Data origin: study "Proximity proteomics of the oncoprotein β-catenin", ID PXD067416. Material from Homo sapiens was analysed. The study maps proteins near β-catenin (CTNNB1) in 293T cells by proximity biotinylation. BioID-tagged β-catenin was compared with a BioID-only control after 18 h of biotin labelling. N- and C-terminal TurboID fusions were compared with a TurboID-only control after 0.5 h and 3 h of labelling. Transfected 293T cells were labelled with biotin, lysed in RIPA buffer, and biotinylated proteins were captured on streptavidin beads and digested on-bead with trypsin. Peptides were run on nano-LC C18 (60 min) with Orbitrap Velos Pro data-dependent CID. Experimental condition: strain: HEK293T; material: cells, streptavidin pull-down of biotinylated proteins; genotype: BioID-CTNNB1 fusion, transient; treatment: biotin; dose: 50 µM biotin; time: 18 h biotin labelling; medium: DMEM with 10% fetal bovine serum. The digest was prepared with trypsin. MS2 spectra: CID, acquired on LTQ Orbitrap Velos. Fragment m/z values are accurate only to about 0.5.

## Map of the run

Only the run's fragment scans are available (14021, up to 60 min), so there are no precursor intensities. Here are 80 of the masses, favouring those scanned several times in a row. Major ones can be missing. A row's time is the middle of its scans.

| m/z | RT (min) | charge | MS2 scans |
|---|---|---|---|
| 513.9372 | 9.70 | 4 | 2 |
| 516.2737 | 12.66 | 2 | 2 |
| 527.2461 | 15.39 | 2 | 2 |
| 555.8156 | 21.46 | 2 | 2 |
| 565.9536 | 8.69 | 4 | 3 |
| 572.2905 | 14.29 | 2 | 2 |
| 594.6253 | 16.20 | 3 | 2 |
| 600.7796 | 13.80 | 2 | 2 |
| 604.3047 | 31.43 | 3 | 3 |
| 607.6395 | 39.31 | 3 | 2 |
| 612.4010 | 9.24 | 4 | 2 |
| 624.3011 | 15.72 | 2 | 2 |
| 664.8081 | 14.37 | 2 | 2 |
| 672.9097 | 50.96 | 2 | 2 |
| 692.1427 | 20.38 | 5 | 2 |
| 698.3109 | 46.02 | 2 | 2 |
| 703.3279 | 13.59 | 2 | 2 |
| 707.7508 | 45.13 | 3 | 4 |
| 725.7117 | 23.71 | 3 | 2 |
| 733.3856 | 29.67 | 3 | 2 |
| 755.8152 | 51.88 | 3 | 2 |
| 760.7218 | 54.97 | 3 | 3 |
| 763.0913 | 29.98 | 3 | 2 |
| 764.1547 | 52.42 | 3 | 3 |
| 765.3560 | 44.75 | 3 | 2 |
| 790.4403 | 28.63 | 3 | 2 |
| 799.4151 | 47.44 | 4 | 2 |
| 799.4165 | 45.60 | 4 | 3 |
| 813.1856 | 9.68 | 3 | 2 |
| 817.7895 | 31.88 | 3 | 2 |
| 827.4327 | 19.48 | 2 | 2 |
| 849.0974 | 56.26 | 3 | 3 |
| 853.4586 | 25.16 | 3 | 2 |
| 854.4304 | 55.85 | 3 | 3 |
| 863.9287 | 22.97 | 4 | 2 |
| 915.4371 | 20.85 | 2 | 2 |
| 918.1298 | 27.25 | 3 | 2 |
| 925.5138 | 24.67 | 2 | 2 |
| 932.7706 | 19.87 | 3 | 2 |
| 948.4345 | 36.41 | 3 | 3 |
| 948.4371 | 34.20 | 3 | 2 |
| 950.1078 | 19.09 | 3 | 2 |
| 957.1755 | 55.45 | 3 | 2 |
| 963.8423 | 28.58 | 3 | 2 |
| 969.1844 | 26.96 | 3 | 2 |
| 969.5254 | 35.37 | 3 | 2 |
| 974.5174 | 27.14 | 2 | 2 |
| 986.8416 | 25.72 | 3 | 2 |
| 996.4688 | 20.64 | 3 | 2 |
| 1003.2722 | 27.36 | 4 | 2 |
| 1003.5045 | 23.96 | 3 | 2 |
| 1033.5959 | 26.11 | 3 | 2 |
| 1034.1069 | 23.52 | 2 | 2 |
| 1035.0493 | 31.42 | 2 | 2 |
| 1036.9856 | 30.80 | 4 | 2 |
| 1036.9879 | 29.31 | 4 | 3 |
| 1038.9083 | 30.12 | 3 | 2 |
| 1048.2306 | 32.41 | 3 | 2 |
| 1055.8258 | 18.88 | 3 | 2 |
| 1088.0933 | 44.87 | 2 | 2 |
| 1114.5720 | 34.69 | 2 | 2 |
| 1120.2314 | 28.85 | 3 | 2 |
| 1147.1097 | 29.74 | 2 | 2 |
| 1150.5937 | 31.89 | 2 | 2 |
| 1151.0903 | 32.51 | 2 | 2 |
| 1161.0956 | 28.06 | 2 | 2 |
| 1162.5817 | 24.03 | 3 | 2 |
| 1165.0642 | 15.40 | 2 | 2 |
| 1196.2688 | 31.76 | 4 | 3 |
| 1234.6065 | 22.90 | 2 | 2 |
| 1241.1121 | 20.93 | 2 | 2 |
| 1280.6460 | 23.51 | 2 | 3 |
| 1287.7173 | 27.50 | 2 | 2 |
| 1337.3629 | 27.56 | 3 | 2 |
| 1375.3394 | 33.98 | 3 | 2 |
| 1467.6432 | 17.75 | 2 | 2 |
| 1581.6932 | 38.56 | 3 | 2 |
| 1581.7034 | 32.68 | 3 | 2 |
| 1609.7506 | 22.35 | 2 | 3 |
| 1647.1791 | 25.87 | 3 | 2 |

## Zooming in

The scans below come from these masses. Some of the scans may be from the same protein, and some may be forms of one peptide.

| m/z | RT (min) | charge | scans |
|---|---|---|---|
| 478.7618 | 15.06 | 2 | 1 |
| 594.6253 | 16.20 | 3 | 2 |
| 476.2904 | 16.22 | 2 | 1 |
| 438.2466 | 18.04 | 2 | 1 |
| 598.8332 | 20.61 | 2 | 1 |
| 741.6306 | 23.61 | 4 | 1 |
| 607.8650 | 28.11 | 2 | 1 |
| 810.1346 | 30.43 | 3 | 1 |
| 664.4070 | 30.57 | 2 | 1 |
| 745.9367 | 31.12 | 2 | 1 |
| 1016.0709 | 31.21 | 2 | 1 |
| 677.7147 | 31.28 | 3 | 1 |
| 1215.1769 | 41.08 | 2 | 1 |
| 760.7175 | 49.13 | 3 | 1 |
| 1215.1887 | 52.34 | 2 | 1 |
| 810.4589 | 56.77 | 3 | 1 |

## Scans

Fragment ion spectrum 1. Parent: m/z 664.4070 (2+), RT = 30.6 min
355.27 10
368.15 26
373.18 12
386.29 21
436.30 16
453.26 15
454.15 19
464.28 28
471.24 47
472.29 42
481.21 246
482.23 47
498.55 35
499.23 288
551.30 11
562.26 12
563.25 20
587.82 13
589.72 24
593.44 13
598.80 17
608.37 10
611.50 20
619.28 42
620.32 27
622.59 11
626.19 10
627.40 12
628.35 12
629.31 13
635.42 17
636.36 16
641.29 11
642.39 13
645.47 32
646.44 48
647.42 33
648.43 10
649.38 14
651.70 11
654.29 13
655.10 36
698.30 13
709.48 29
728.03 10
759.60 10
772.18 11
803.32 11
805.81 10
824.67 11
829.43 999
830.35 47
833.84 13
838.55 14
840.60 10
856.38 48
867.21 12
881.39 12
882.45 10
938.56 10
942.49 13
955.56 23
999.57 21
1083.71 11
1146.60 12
Candidate: GLNTIPLFVQLL
Certainty: high, 99%
Alternatives: none
Ions assigned: 619.28: y5, 829.43: y7, 386.29: b4, 499.23: b5, 709.48: b7, 856.38: b8, 955.56: b9, 368.15: b4-H2O, 481.21: b5-H2O, 471.24: a5, 830.35: y7 isotope

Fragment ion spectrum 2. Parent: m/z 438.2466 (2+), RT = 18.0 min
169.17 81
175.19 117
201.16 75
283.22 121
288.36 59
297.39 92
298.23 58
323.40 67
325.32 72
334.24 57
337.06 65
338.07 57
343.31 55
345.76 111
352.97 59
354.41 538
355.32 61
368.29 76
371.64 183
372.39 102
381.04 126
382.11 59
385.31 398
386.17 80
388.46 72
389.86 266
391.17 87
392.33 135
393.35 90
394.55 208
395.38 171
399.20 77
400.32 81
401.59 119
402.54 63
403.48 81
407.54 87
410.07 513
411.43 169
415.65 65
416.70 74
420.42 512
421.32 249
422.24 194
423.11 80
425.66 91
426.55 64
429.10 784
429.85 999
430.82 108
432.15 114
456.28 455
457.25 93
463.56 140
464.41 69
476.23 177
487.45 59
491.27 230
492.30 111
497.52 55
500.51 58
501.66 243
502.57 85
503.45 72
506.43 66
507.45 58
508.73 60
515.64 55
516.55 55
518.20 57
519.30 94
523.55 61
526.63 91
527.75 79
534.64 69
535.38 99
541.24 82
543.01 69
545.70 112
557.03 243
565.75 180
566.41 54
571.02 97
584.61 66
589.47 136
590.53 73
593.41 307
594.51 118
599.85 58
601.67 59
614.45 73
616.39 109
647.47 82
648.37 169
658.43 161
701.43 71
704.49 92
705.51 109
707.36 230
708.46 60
Candidate: PANHAPLR
Certainty: high, 99%
Alternatives: none
Ions assigned: 175.19: y1, 385.31: y3, 456.28: y4, 593.41: y5, 297.39: y5++, 707.36: y6, 354.41: y6++, 389.86: y7++, 169.17: b2, 283.22: b3, 491.27: b5, 701.43: b7, 368.29: y3-NH3, 429.10: prec-H2O++, 386.17: y3 isotope, 457.25: y4 isotope, 594.51: y5 isotope, 708.46: y6 isotope

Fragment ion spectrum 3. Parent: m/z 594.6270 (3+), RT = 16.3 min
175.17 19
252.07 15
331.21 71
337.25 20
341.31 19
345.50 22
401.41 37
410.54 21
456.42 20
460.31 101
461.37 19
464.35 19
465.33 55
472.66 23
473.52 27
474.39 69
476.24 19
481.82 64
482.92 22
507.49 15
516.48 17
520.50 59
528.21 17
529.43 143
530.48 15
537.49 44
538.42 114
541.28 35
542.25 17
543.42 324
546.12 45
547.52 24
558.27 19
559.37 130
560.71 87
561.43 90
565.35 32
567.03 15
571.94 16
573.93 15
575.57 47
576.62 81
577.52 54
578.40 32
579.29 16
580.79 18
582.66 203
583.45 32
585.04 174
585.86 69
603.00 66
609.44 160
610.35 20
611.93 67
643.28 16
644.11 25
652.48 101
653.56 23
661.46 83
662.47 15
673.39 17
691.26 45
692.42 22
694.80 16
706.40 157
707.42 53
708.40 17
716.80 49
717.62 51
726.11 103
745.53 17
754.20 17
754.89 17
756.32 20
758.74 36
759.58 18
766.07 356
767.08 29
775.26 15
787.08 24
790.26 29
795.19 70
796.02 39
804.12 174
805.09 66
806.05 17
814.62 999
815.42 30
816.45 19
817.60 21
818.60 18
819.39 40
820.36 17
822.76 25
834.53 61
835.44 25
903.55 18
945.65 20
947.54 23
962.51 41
Candidate: RTSMGGTQQQFVEGVR with an M+1 precursor
Certainty: fairly high, 85%
Alternatives: something else [very low, 15%]
Ions assigned: 331.21: y3, 460.31: y4, 559.37: y5, 706.40: y6, 834.53: y7, 962.51: y8, 481.82: y8++, 691.26: b7, 819.39: b8, 947.54: b9, 474.39: b9++, 538.42: b10++, 611.93: b11++, 661.46: b12++, 726.11: b13++, 529.43: b10-H2O++, 652.48: b12-H2O++, 804.12: b15++ or y15-H2O++, 461.37: y4 isotope, 692.42: b7 isotope, 707.42: y6 isotope, 820.36: b8 isotope, 835.44: y7 isotope

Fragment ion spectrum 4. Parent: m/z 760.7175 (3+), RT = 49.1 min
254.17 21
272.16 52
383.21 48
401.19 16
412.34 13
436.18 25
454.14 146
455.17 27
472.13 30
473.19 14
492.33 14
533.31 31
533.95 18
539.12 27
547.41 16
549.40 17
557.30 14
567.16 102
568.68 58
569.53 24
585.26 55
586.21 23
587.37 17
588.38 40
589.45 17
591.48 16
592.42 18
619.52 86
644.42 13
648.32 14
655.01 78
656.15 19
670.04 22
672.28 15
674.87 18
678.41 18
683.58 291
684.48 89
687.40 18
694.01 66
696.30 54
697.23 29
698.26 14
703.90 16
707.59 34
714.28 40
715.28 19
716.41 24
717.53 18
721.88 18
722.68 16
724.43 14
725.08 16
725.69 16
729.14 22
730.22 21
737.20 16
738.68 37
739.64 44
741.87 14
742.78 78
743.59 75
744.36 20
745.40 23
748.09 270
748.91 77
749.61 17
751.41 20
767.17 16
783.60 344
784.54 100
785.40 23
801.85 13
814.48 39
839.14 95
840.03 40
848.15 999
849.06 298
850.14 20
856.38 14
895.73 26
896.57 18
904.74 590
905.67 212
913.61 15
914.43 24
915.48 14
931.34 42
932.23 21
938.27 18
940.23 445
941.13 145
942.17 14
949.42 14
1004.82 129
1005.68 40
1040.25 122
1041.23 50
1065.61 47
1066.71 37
Candidate: EAAEAIEAEGATAPLTELLHSR with an M+1 precursor
Certainty: fairly high, 90%
Alternatives: none
Ions assigned: 1065.61: y9, 619.52: y11++, 655.01: y12++, 683.58: y13++, 748.09: y14++, 783.60: y15++, 848.15: y16++, 904.74: y17++, 940.23: y18++, 1004.82: y19++, 1040.25: y20++, 272.16: b3, 472.13: b5, 585.26: b6, 714.28: b7, 914.43: b9, 839.14: y16-H2O++, 254.17: b3-H2O, 383.21: b4-H2O, 454.14: b5-H2O, 567.16: b6-H2O, 696.30: b7-H2O, 455.17: b5-H2O isotope, 586.21: b6 isotope, 697.23: b7-H2O isotope, 715.28: b7 isotope, 915.48: b9 isotope, 1066.71: y9 isotope

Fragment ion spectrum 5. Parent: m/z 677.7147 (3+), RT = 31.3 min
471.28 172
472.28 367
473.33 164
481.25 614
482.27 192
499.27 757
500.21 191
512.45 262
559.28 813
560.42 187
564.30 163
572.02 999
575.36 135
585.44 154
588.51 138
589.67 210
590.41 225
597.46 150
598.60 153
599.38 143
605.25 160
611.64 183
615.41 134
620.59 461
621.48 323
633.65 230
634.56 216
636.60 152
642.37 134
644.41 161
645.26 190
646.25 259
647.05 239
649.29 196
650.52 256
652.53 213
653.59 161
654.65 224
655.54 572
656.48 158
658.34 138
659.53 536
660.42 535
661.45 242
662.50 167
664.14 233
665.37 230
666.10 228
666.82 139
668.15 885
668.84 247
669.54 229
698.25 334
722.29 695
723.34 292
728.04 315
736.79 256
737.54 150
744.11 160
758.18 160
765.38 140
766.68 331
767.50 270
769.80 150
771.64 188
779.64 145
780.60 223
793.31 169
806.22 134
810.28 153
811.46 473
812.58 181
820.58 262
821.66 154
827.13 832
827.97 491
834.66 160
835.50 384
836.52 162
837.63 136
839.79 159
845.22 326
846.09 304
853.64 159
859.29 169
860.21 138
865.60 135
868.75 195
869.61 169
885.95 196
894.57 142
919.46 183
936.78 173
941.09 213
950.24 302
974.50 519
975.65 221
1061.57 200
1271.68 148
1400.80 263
Candidate: GLNTIPLFVQLLYSPIEN
Certainty: medium, 75%
Alternatives: something else [very low, 25%]
Ions assigned: 472.28: y4, 559.28: y5, 722.29: y6, 835.50: y7, 499.27: b5, 655.54: b12++, 780.60: b14++, 950.24: b17++, 481.25: b5-H2O, 728.04: b13-H2O++, 471.28: a5, 500.21: b5 isotope, 560.42: y5 isotope, 723.34: y6 isotope, 836.52: y7 isotope

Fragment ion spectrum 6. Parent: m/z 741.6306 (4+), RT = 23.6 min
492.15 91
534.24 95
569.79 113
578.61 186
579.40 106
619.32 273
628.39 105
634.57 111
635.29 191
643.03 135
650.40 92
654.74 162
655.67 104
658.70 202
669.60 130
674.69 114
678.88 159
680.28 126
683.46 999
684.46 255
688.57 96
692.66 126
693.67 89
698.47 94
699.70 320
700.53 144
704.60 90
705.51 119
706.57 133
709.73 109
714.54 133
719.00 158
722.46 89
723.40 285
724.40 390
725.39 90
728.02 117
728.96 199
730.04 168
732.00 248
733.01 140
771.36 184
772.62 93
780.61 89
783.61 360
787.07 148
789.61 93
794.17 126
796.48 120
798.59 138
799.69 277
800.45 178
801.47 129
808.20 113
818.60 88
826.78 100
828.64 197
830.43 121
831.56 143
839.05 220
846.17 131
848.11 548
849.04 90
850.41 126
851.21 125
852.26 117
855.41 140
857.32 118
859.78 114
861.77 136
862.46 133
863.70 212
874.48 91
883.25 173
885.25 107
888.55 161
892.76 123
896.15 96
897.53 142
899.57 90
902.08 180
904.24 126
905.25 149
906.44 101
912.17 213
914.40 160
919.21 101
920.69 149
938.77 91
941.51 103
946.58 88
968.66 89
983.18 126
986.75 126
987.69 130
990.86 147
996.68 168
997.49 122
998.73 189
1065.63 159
Candidate: ELAQDKEAAEAIEAEGATAPLTELLHSR
Certainty: fairly high, 85%
Alternatives: something else [very low, 15%]
Ions assigned: 855.41: y7, 968.66: y8, 1065.63: y9, 683.46: y13++, 783.61: y15++, 848.11: y16++, 699.70: b13++, 828.64: b16++

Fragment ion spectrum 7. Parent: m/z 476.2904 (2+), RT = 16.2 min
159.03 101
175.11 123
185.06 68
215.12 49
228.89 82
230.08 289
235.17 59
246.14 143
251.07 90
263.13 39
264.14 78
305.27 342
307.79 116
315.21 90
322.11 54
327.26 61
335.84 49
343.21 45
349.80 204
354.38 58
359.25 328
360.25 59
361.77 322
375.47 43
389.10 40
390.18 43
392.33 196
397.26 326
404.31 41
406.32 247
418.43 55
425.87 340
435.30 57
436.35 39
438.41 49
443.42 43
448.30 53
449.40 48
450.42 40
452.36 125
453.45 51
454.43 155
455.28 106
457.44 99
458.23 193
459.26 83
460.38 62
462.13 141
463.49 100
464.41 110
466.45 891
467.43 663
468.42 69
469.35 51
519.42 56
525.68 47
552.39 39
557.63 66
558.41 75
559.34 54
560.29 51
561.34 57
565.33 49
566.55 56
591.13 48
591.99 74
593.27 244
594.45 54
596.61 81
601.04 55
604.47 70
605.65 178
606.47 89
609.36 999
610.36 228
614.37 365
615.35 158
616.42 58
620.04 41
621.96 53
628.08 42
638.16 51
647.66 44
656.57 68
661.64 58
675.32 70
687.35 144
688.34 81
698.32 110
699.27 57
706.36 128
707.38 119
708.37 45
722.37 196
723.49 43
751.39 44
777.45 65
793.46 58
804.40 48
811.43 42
Candidate: TGALHILAR
Certainty: high, 99%
Alternatives: none
Ions assigned: 175.11: y1, 246.14: y2, 359.25: y3, 609.36: y5, 305.27: y5++, 722.37: y6, 361.77: y6++, 793.46: y7, 397.26: y7++, 425.87: y8++, 159.03: b2, 230.08: b3, 343.21: b4, 593.27: b6, 706.36: b7, 777.45: b8, 462.13: b5-H2O, 315.21: a4, 360.25: y3 isotope, 594.45: b6 isotope, 610.36: y5 isotope, 723.49: y6 isotope

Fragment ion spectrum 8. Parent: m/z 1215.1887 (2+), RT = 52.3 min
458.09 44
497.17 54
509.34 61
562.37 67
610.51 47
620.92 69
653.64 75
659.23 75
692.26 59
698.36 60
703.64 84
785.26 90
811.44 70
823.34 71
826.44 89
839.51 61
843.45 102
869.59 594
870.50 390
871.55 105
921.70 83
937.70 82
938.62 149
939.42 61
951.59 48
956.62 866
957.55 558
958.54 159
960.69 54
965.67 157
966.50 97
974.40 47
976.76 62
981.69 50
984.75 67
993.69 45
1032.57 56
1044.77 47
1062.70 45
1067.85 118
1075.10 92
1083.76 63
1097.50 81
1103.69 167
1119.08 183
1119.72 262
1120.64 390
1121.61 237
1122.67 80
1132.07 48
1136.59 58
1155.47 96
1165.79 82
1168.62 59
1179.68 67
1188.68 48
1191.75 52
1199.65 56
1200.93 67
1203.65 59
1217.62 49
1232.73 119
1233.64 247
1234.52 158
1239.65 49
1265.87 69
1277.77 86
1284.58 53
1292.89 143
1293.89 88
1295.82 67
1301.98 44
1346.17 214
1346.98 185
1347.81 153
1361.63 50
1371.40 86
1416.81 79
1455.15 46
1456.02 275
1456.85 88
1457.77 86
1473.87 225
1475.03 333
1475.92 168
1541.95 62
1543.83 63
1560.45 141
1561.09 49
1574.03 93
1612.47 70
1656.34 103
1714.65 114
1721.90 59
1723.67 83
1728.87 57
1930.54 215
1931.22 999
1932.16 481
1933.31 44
Candidate: GLNTIPLFVQ[+0.9840]LLYSPIENIQR
Certainty: very low, 20%
Alternatives: GLNTIPLFVQLLYSPIEN[+0.9840]IQR [very low, 20%]; GLNTIPLFVQLLYSPIENIQ[+0.9840]R [very low, 10%]; something else [low, 50%]
Localization is not certain.
Ions assigned (first sequence): 869.59: y7, 956.62: y8, 1119.72: y9, 1232.73: y10, 1475.03: y12, 1574.03: y13, 1931.22: y16, 1473.87: b13, 1561.09: b14, 839.51: b8-NH3, 937.70: b9-H2O, 1179.68: b11-H2O, 1292.89: b12-H2O, 1456.02: b13-H2O, 1543.83: b14-NH3, 938.62: b9-NH3 or y8-H2O, 870.50: y7 isotope, 957.55: y8 isotope, 1456.85: b13-H2O isotope, 1475.92: y12 isotope, 1932.16: y16 isotope

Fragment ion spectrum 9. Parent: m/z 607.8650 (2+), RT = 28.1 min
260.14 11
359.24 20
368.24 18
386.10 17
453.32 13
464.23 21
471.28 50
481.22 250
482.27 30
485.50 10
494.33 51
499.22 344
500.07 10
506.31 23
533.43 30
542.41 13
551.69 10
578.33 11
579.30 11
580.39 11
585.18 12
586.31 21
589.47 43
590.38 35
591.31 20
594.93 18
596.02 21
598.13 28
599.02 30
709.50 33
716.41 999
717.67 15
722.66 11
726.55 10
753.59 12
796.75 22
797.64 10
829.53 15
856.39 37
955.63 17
Relative to scan 1, this peptide measures about 113.08 Da lighter. The peaks in common include that scan's b5, b7 and b8. Shifted by that mass: scan 1's y5 to 506.31 (y4 here), y7 to 716.41 (y6 here).
Candidate: GLNTIPLFVQL
Certainty: high, 99%
Alternatives: none
Ions assigned: 506.31: y4, 716.41: y6, 499.22: b5, 709.50: b7, 856.39: b8, 481.22: b5-H2O, 471.28: a5, 599.02: prec-H2O++, 500.07: b5 isotope

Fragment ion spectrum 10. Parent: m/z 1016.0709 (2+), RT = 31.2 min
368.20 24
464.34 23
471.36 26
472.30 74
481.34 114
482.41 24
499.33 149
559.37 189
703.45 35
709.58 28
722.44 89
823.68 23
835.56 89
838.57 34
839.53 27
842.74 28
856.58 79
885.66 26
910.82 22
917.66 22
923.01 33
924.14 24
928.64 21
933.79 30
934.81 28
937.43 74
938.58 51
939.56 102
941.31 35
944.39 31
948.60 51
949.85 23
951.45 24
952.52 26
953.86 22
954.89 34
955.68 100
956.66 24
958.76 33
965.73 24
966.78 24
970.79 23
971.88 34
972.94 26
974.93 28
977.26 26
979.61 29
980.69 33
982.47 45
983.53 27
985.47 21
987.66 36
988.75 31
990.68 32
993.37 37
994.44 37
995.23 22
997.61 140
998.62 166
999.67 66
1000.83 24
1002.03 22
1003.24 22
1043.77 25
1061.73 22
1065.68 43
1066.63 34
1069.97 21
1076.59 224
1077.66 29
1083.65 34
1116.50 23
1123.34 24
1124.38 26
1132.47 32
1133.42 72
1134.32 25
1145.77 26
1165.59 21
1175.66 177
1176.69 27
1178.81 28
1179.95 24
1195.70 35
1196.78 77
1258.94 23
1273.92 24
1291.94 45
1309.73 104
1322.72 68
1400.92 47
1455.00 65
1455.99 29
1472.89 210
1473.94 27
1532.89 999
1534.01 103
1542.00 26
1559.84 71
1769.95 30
Compared with scan 1, the neutral mass is about 703.33 Da heavier. The peaks in common include scan 1's b5, b8 and b9. Moved by the same mass: scan 1's y5 to 1322.72 (y11 here), y7 to 1532.89 (y13 here).
Candidate: GLNTIPLFVQLLYSPIEN
Certainty: high, 99%
Alternatives: none
Ions assigned: 472.30: y4, 559.37: y5, 722.44: y6, 835.56: y7, 948.60: y8, 1076.59: y9, 1175.66: y10, 1322.72: y11, 1532.89: y13, 499.33: b5, 856.58: b8, 955.68: b9, 1083.65: b10, 1196.78: b11, 1309.73: b12, 1472.89: b13, 1559.84: b14, 368.20: b4-H2O, 481.34: b5-H2O, 838.57: b8-H2O, 1065.68: b10-H2O, 1178.81: b11-H2O, 1542.00: b14-H2O, 471.36: a5, 956.66: b9 isotope, 1077.66: y9 isotope, 1176.69: y10 isotope, 1179.95: b11-H2O isotope, 1473.94: b13 isotope, 1534.01: y13 isotope

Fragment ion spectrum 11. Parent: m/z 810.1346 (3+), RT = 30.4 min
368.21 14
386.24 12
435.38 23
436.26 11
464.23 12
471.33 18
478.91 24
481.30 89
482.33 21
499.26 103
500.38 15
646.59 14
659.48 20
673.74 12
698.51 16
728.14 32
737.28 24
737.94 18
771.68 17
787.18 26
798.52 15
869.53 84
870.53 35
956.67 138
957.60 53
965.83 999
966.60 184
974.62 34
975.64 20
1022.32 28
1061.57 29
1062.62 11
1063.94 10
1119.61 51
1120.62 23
Against scan 10, this peptide measures about 397.25 Da heavier. Shared peaks include scan 10's b5. Shifted by that mass: that scan's y4 to 869.53 (y7 here), y5 to 956.67 (y8 here), y6 to 1119.61 (y9 here).
Candidate: GLNTIPLFVQLLYSPIENIQR
Certainty: fairly high, 90%
Alternatives: none
Ions assigned: 869.53: y7, 435.38: y7++, 956.67: y8, 478.91: y8++, 1119.61: y9, 787.18: y13++, 965.83: y16++, 1022.32: y17++, 499.26: b5, 481.30: b5-H2O, 728.14: b13-H2O++, 500.38: b5 isotope, 870.53: y7 isotope, 957.60: y8 isotope, 1120.62: y9 isotope

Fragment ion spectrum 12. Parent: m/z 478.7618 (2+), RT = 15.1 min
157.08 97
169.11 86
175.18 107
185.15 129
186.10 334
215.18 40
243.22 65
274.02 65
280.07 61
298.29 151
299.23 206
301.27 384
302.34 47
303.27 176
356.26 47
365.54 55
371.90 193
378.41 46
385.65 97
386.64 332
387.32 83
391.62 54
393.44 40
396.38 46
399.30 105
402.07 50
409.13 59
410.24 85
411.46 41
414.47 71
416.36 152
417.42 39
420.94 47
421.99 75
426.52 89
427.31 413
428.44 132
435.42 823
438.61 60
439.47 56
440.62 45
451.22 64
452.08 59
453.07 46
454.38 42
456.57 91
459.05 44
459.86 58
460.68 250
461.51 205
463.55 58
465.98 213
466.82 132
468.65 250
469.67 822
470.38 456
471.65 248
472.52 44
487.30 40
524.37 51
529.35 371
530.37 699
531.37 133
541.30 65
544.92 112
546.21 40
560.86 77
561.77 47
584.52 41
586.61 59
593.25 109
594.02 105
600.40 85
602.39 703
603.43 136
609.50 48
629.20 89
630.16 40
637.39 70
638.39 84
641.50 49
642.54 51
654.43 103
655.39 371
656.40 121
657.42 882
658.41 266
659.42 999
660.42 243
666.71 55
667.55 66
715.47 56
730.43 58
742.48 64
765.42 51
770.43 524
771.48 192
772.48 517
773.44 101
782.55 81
Candidate: SPIENIQR
Certainty: high, 99%
Alternatives: none
Ions assigned: 175.18: y1, 303.27: y2, 416.36: y3, 530.37: y4, 659.42: y5, 772.48: y6, 386.64: y6++, 435.42: y7++, 185.15: b2, 298.29: b3, 427.31: b4, 541.30: b5, 654.43: b6, 782.55: b7, 524.37: b5-NH3, 637.39: b6-NH3, 765.42: b7-NH3, 157.08: a2 or y1-H2O, 399.30: y3-NH3 or a4, 469.67: prec-H2O++, 417.42: y3 isotope, 428.44: b4 isotope, 531.37: y4 isotope, 660.42: y5 isotope, 773.44: y6 isotope

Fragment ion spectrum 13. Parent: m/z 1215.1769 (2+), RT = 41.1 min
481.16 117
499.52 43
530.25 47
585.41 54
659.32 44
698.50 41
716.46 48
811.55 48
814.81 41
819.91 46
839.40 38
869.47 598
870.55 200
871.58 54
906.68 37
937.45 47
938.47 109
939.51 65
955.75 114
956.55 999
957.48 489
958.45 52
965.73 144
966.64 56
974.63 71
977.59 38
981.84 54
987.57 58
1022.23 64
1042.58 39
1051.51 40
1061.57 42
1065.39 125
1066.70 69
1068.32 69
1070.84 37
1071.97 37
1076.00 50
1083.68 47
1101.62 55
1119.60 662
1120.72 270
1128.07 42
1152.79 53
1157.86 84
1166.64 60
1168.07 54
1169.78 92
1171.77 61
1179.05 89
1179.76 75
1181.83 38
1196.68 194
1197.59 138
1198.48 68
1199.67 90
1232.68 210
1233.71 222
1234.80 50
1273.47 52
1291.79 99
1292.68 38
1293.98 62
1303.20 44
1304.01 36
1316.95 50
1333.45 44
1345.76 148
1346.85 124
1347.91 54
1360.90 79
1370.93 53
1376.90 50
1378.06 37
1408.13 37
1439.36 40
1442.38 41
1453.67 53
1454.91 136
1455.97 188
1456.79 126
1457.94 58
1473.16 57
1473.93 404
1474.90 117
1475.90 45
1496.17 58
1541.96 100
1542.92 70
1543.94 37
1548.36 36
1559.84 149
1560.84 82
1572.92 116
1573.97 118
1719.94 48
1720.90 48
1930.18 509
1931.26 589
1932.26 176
Candidate: GLNTIPLFVQLLYSPIENIQR with an M+1 precursor
Certainty: fairly high, 90%
Alternatives: none
Ions assigned: 530.25: y4, 659.32: y5, 869.47: y7, 956.55: y8, 1119.60: y9, 1232.68: y10, 1345.76: y11, 1473.93: y12, 1572.92: y13, 1719.94: y14, 1930.18: y16, 965.73: y16++, 1022.23: y17++, 955.75: b9, 1083.68: b10, 1196.68: b11, 1559.84: b14, 1101.62: y9-H2O, 481.16: b5-H2O, 839.40: b8-NH3, 1066.70: b10-NH3, 1179.76: b11-NH3, 1291.79: b12-H2O, 1454.91: b13-H2O, 1541.96: b14-H2O, 938.47: y8-H2O or b9-NH3, 870.55: y7 isotope, 957.48: y8 isotope, 1120.72: y9 isotope, 1197.59: b11 isotope, 1346.85: y11 isotope, 1474.90: y12 isotope, 1560.84: b14 isotope, 1573.97: y13 isotope, 1720.90: y14 isotope, 1931.26: y16 isotope

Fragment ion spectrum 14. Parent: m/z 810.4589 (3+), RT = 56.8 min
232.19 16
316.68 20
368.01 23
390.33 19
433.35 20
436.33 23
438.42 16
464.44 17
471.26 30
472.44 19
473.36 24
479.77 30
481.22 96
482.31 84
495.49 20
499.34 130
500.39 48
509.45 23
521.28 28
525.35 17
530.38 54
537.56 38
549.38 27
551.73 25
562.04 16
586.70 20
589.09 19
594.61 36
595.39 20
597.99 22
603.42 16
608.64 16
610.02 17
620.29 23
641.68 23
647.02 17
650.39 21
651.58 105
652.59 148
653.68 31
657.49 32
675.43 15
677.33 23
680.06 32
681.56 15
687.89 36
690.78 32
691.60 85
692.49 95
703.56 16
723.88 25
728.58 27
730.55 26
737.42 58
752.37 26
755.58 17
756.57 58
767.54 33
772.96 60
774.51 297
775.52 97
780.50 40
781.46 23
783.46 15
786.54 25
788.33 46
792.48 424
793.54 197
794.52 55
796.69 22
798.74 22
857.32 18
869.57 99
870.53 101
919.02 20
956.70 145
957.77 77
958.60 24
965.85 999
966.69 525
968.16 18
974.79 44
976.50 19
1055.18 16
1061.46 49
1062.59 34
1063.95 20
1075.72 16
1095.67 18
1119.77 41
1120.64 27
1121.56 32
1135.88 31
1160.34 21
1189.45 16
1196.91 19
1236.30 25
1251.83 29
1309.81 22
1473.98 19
Candidate: unknown

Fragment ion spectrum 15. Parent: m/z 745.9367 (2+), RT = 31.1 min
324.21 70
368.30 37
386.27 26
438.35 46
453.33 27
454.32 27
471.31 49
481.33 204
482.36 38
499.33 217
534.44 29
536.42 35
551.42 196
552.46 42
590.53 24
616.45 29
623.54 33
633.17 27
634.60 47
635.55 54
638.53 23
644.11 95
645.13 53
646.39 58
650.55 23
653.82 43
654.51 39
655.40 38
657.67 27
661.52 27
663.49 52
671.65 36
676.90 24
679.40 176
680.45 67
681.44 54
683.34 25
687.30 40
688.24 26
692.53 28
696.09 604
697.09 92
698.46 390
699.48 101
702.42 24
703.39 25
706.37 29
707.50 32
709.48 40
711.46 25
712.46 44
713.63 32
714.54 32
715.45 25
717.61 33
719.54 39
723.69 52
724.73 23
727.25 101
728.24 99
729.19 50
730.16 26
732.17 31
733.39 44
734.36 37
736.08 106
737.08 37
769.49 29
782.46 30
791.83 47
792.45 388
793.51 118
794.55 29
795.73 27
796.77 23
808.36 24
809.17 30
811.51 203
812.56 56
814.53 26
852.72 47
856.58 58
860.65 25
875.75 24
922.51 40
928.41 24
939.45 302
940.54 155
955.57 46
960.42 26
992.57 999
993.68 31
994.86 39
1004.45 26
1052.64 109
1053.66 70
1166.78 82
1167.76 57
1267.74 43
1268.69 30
Candidate: unidentified

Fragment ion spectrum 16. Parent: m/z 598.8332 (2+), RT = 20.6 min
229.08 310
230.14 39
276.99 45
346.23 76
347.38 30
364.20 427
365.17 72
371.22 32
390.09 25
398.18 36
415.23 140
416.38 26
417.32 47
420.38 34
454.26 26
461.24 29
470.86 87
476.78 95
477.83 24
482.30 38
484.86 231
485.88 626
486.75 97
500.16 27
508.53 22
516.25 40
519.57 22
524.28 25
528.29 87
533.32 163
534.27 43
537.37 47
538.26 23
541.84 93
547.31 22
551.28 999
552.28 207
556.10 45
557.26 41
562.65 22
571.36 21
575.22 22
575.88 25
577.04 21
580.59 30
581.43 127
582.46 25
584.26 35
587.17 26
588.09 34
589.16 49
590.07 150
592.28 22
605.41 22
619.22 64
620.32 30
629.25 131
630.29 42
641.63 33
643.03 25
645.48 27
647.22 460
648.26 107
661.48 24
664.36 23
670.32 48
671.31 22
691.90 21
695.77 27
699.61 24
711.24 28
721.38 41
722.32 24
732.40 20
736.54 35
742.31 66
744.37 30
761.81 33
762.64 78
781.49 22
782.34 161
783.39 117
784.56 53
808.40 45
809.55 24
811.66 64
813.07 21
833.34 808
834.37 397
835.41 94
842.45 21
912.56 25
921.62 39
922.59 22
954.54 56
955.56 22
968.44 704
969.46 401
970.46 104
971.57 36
Candidate: LLHPPSHWPL
Certainty: high, 99%
Alternatives: none
Ions assigned: 229.08: y2, 415.23: y3, 552.28: y4, 833.34: y7, 970.46: y8, 485.88: y8++, 364.20: b3, 461.24: b4, 782.34: b7, 968.44: b8, 484.86: b8++, 476.78: y8-H2O++, 346.23: b3-H2O, 533.32: b9++ or y9-H2O++, 590.07: prec-H2O++, 365.17: b3 isotope, 416.38: y3 isotope, 834.37: y7 isotope, 969.46: b8 isotope, 971.57: y8 isotope

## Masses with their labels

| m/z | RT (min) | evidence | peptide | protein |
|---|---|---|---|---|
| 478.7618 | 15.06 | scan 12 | SPIENIQR | CTNNB1 |
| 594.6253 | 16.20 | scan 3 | RTSMGGTQQQFVEGVR with an M+1 precursor | CTNNB1 |
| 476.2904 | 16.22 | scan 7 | TGALHILAR | CTNNB1 (or a close relative) |
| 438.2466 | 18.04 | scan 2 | PANHAPLR | CTNNB1 |
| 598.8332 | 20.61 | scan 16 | LLHPPSHWPL | CTNNB1 |
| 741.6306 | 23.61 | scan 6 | ELAQDKEAAEAIEAEGATAPLTELLHSR | CTNNB1 |
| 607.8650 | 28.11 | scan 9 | GLNTIPLFVQL | CTNNB1 |
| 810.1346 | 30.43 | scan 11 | GLNTIPLFVQLLYSPIENIQR | CTNNB1 |
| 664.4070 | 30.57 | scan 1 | GLNTIPLFVQLL | CTNNB1 |
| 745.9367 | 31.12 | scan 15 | not assigned | - |
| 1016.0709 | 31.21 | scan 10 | GLNTIPLFVQLLYSPIEN | CTNNB1 |
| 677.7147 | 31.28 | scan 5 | GLNTIPLFVQLLYSPIEN (uncertain) | CTNNB1, if the peptide is right |
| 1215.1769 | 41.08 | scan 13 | GLNTIPLFVQLLYSPIENIQR with an M+1 precursor | CTNNB1 |
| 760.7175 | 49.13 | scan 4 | EAAEAIEAEGATAPLTELLHSR with an M+1 precursor | CTNNB1 |
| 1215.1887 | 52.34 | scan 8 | GLNTIPLFVQ[+0.9840]LLYSPIENIQR (only a guess) | CTNNB1, if the peptide is right |
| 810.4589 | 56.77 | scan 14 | not assigned | - |

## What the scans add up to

- Scans 1, 2, 3, 4, 6, 7, 9, 10, 11, 12, 13 and 16: 11 peptides of Catenin beta-1 (CTNNB1, P35222). These scans cover residues 497-506, 521-528, 550-565, 574-582, 592-612 and 620-647 of its 781 residues. 1 of the peptides could also come from a close relative. Scans 5 and 8 may belong here too.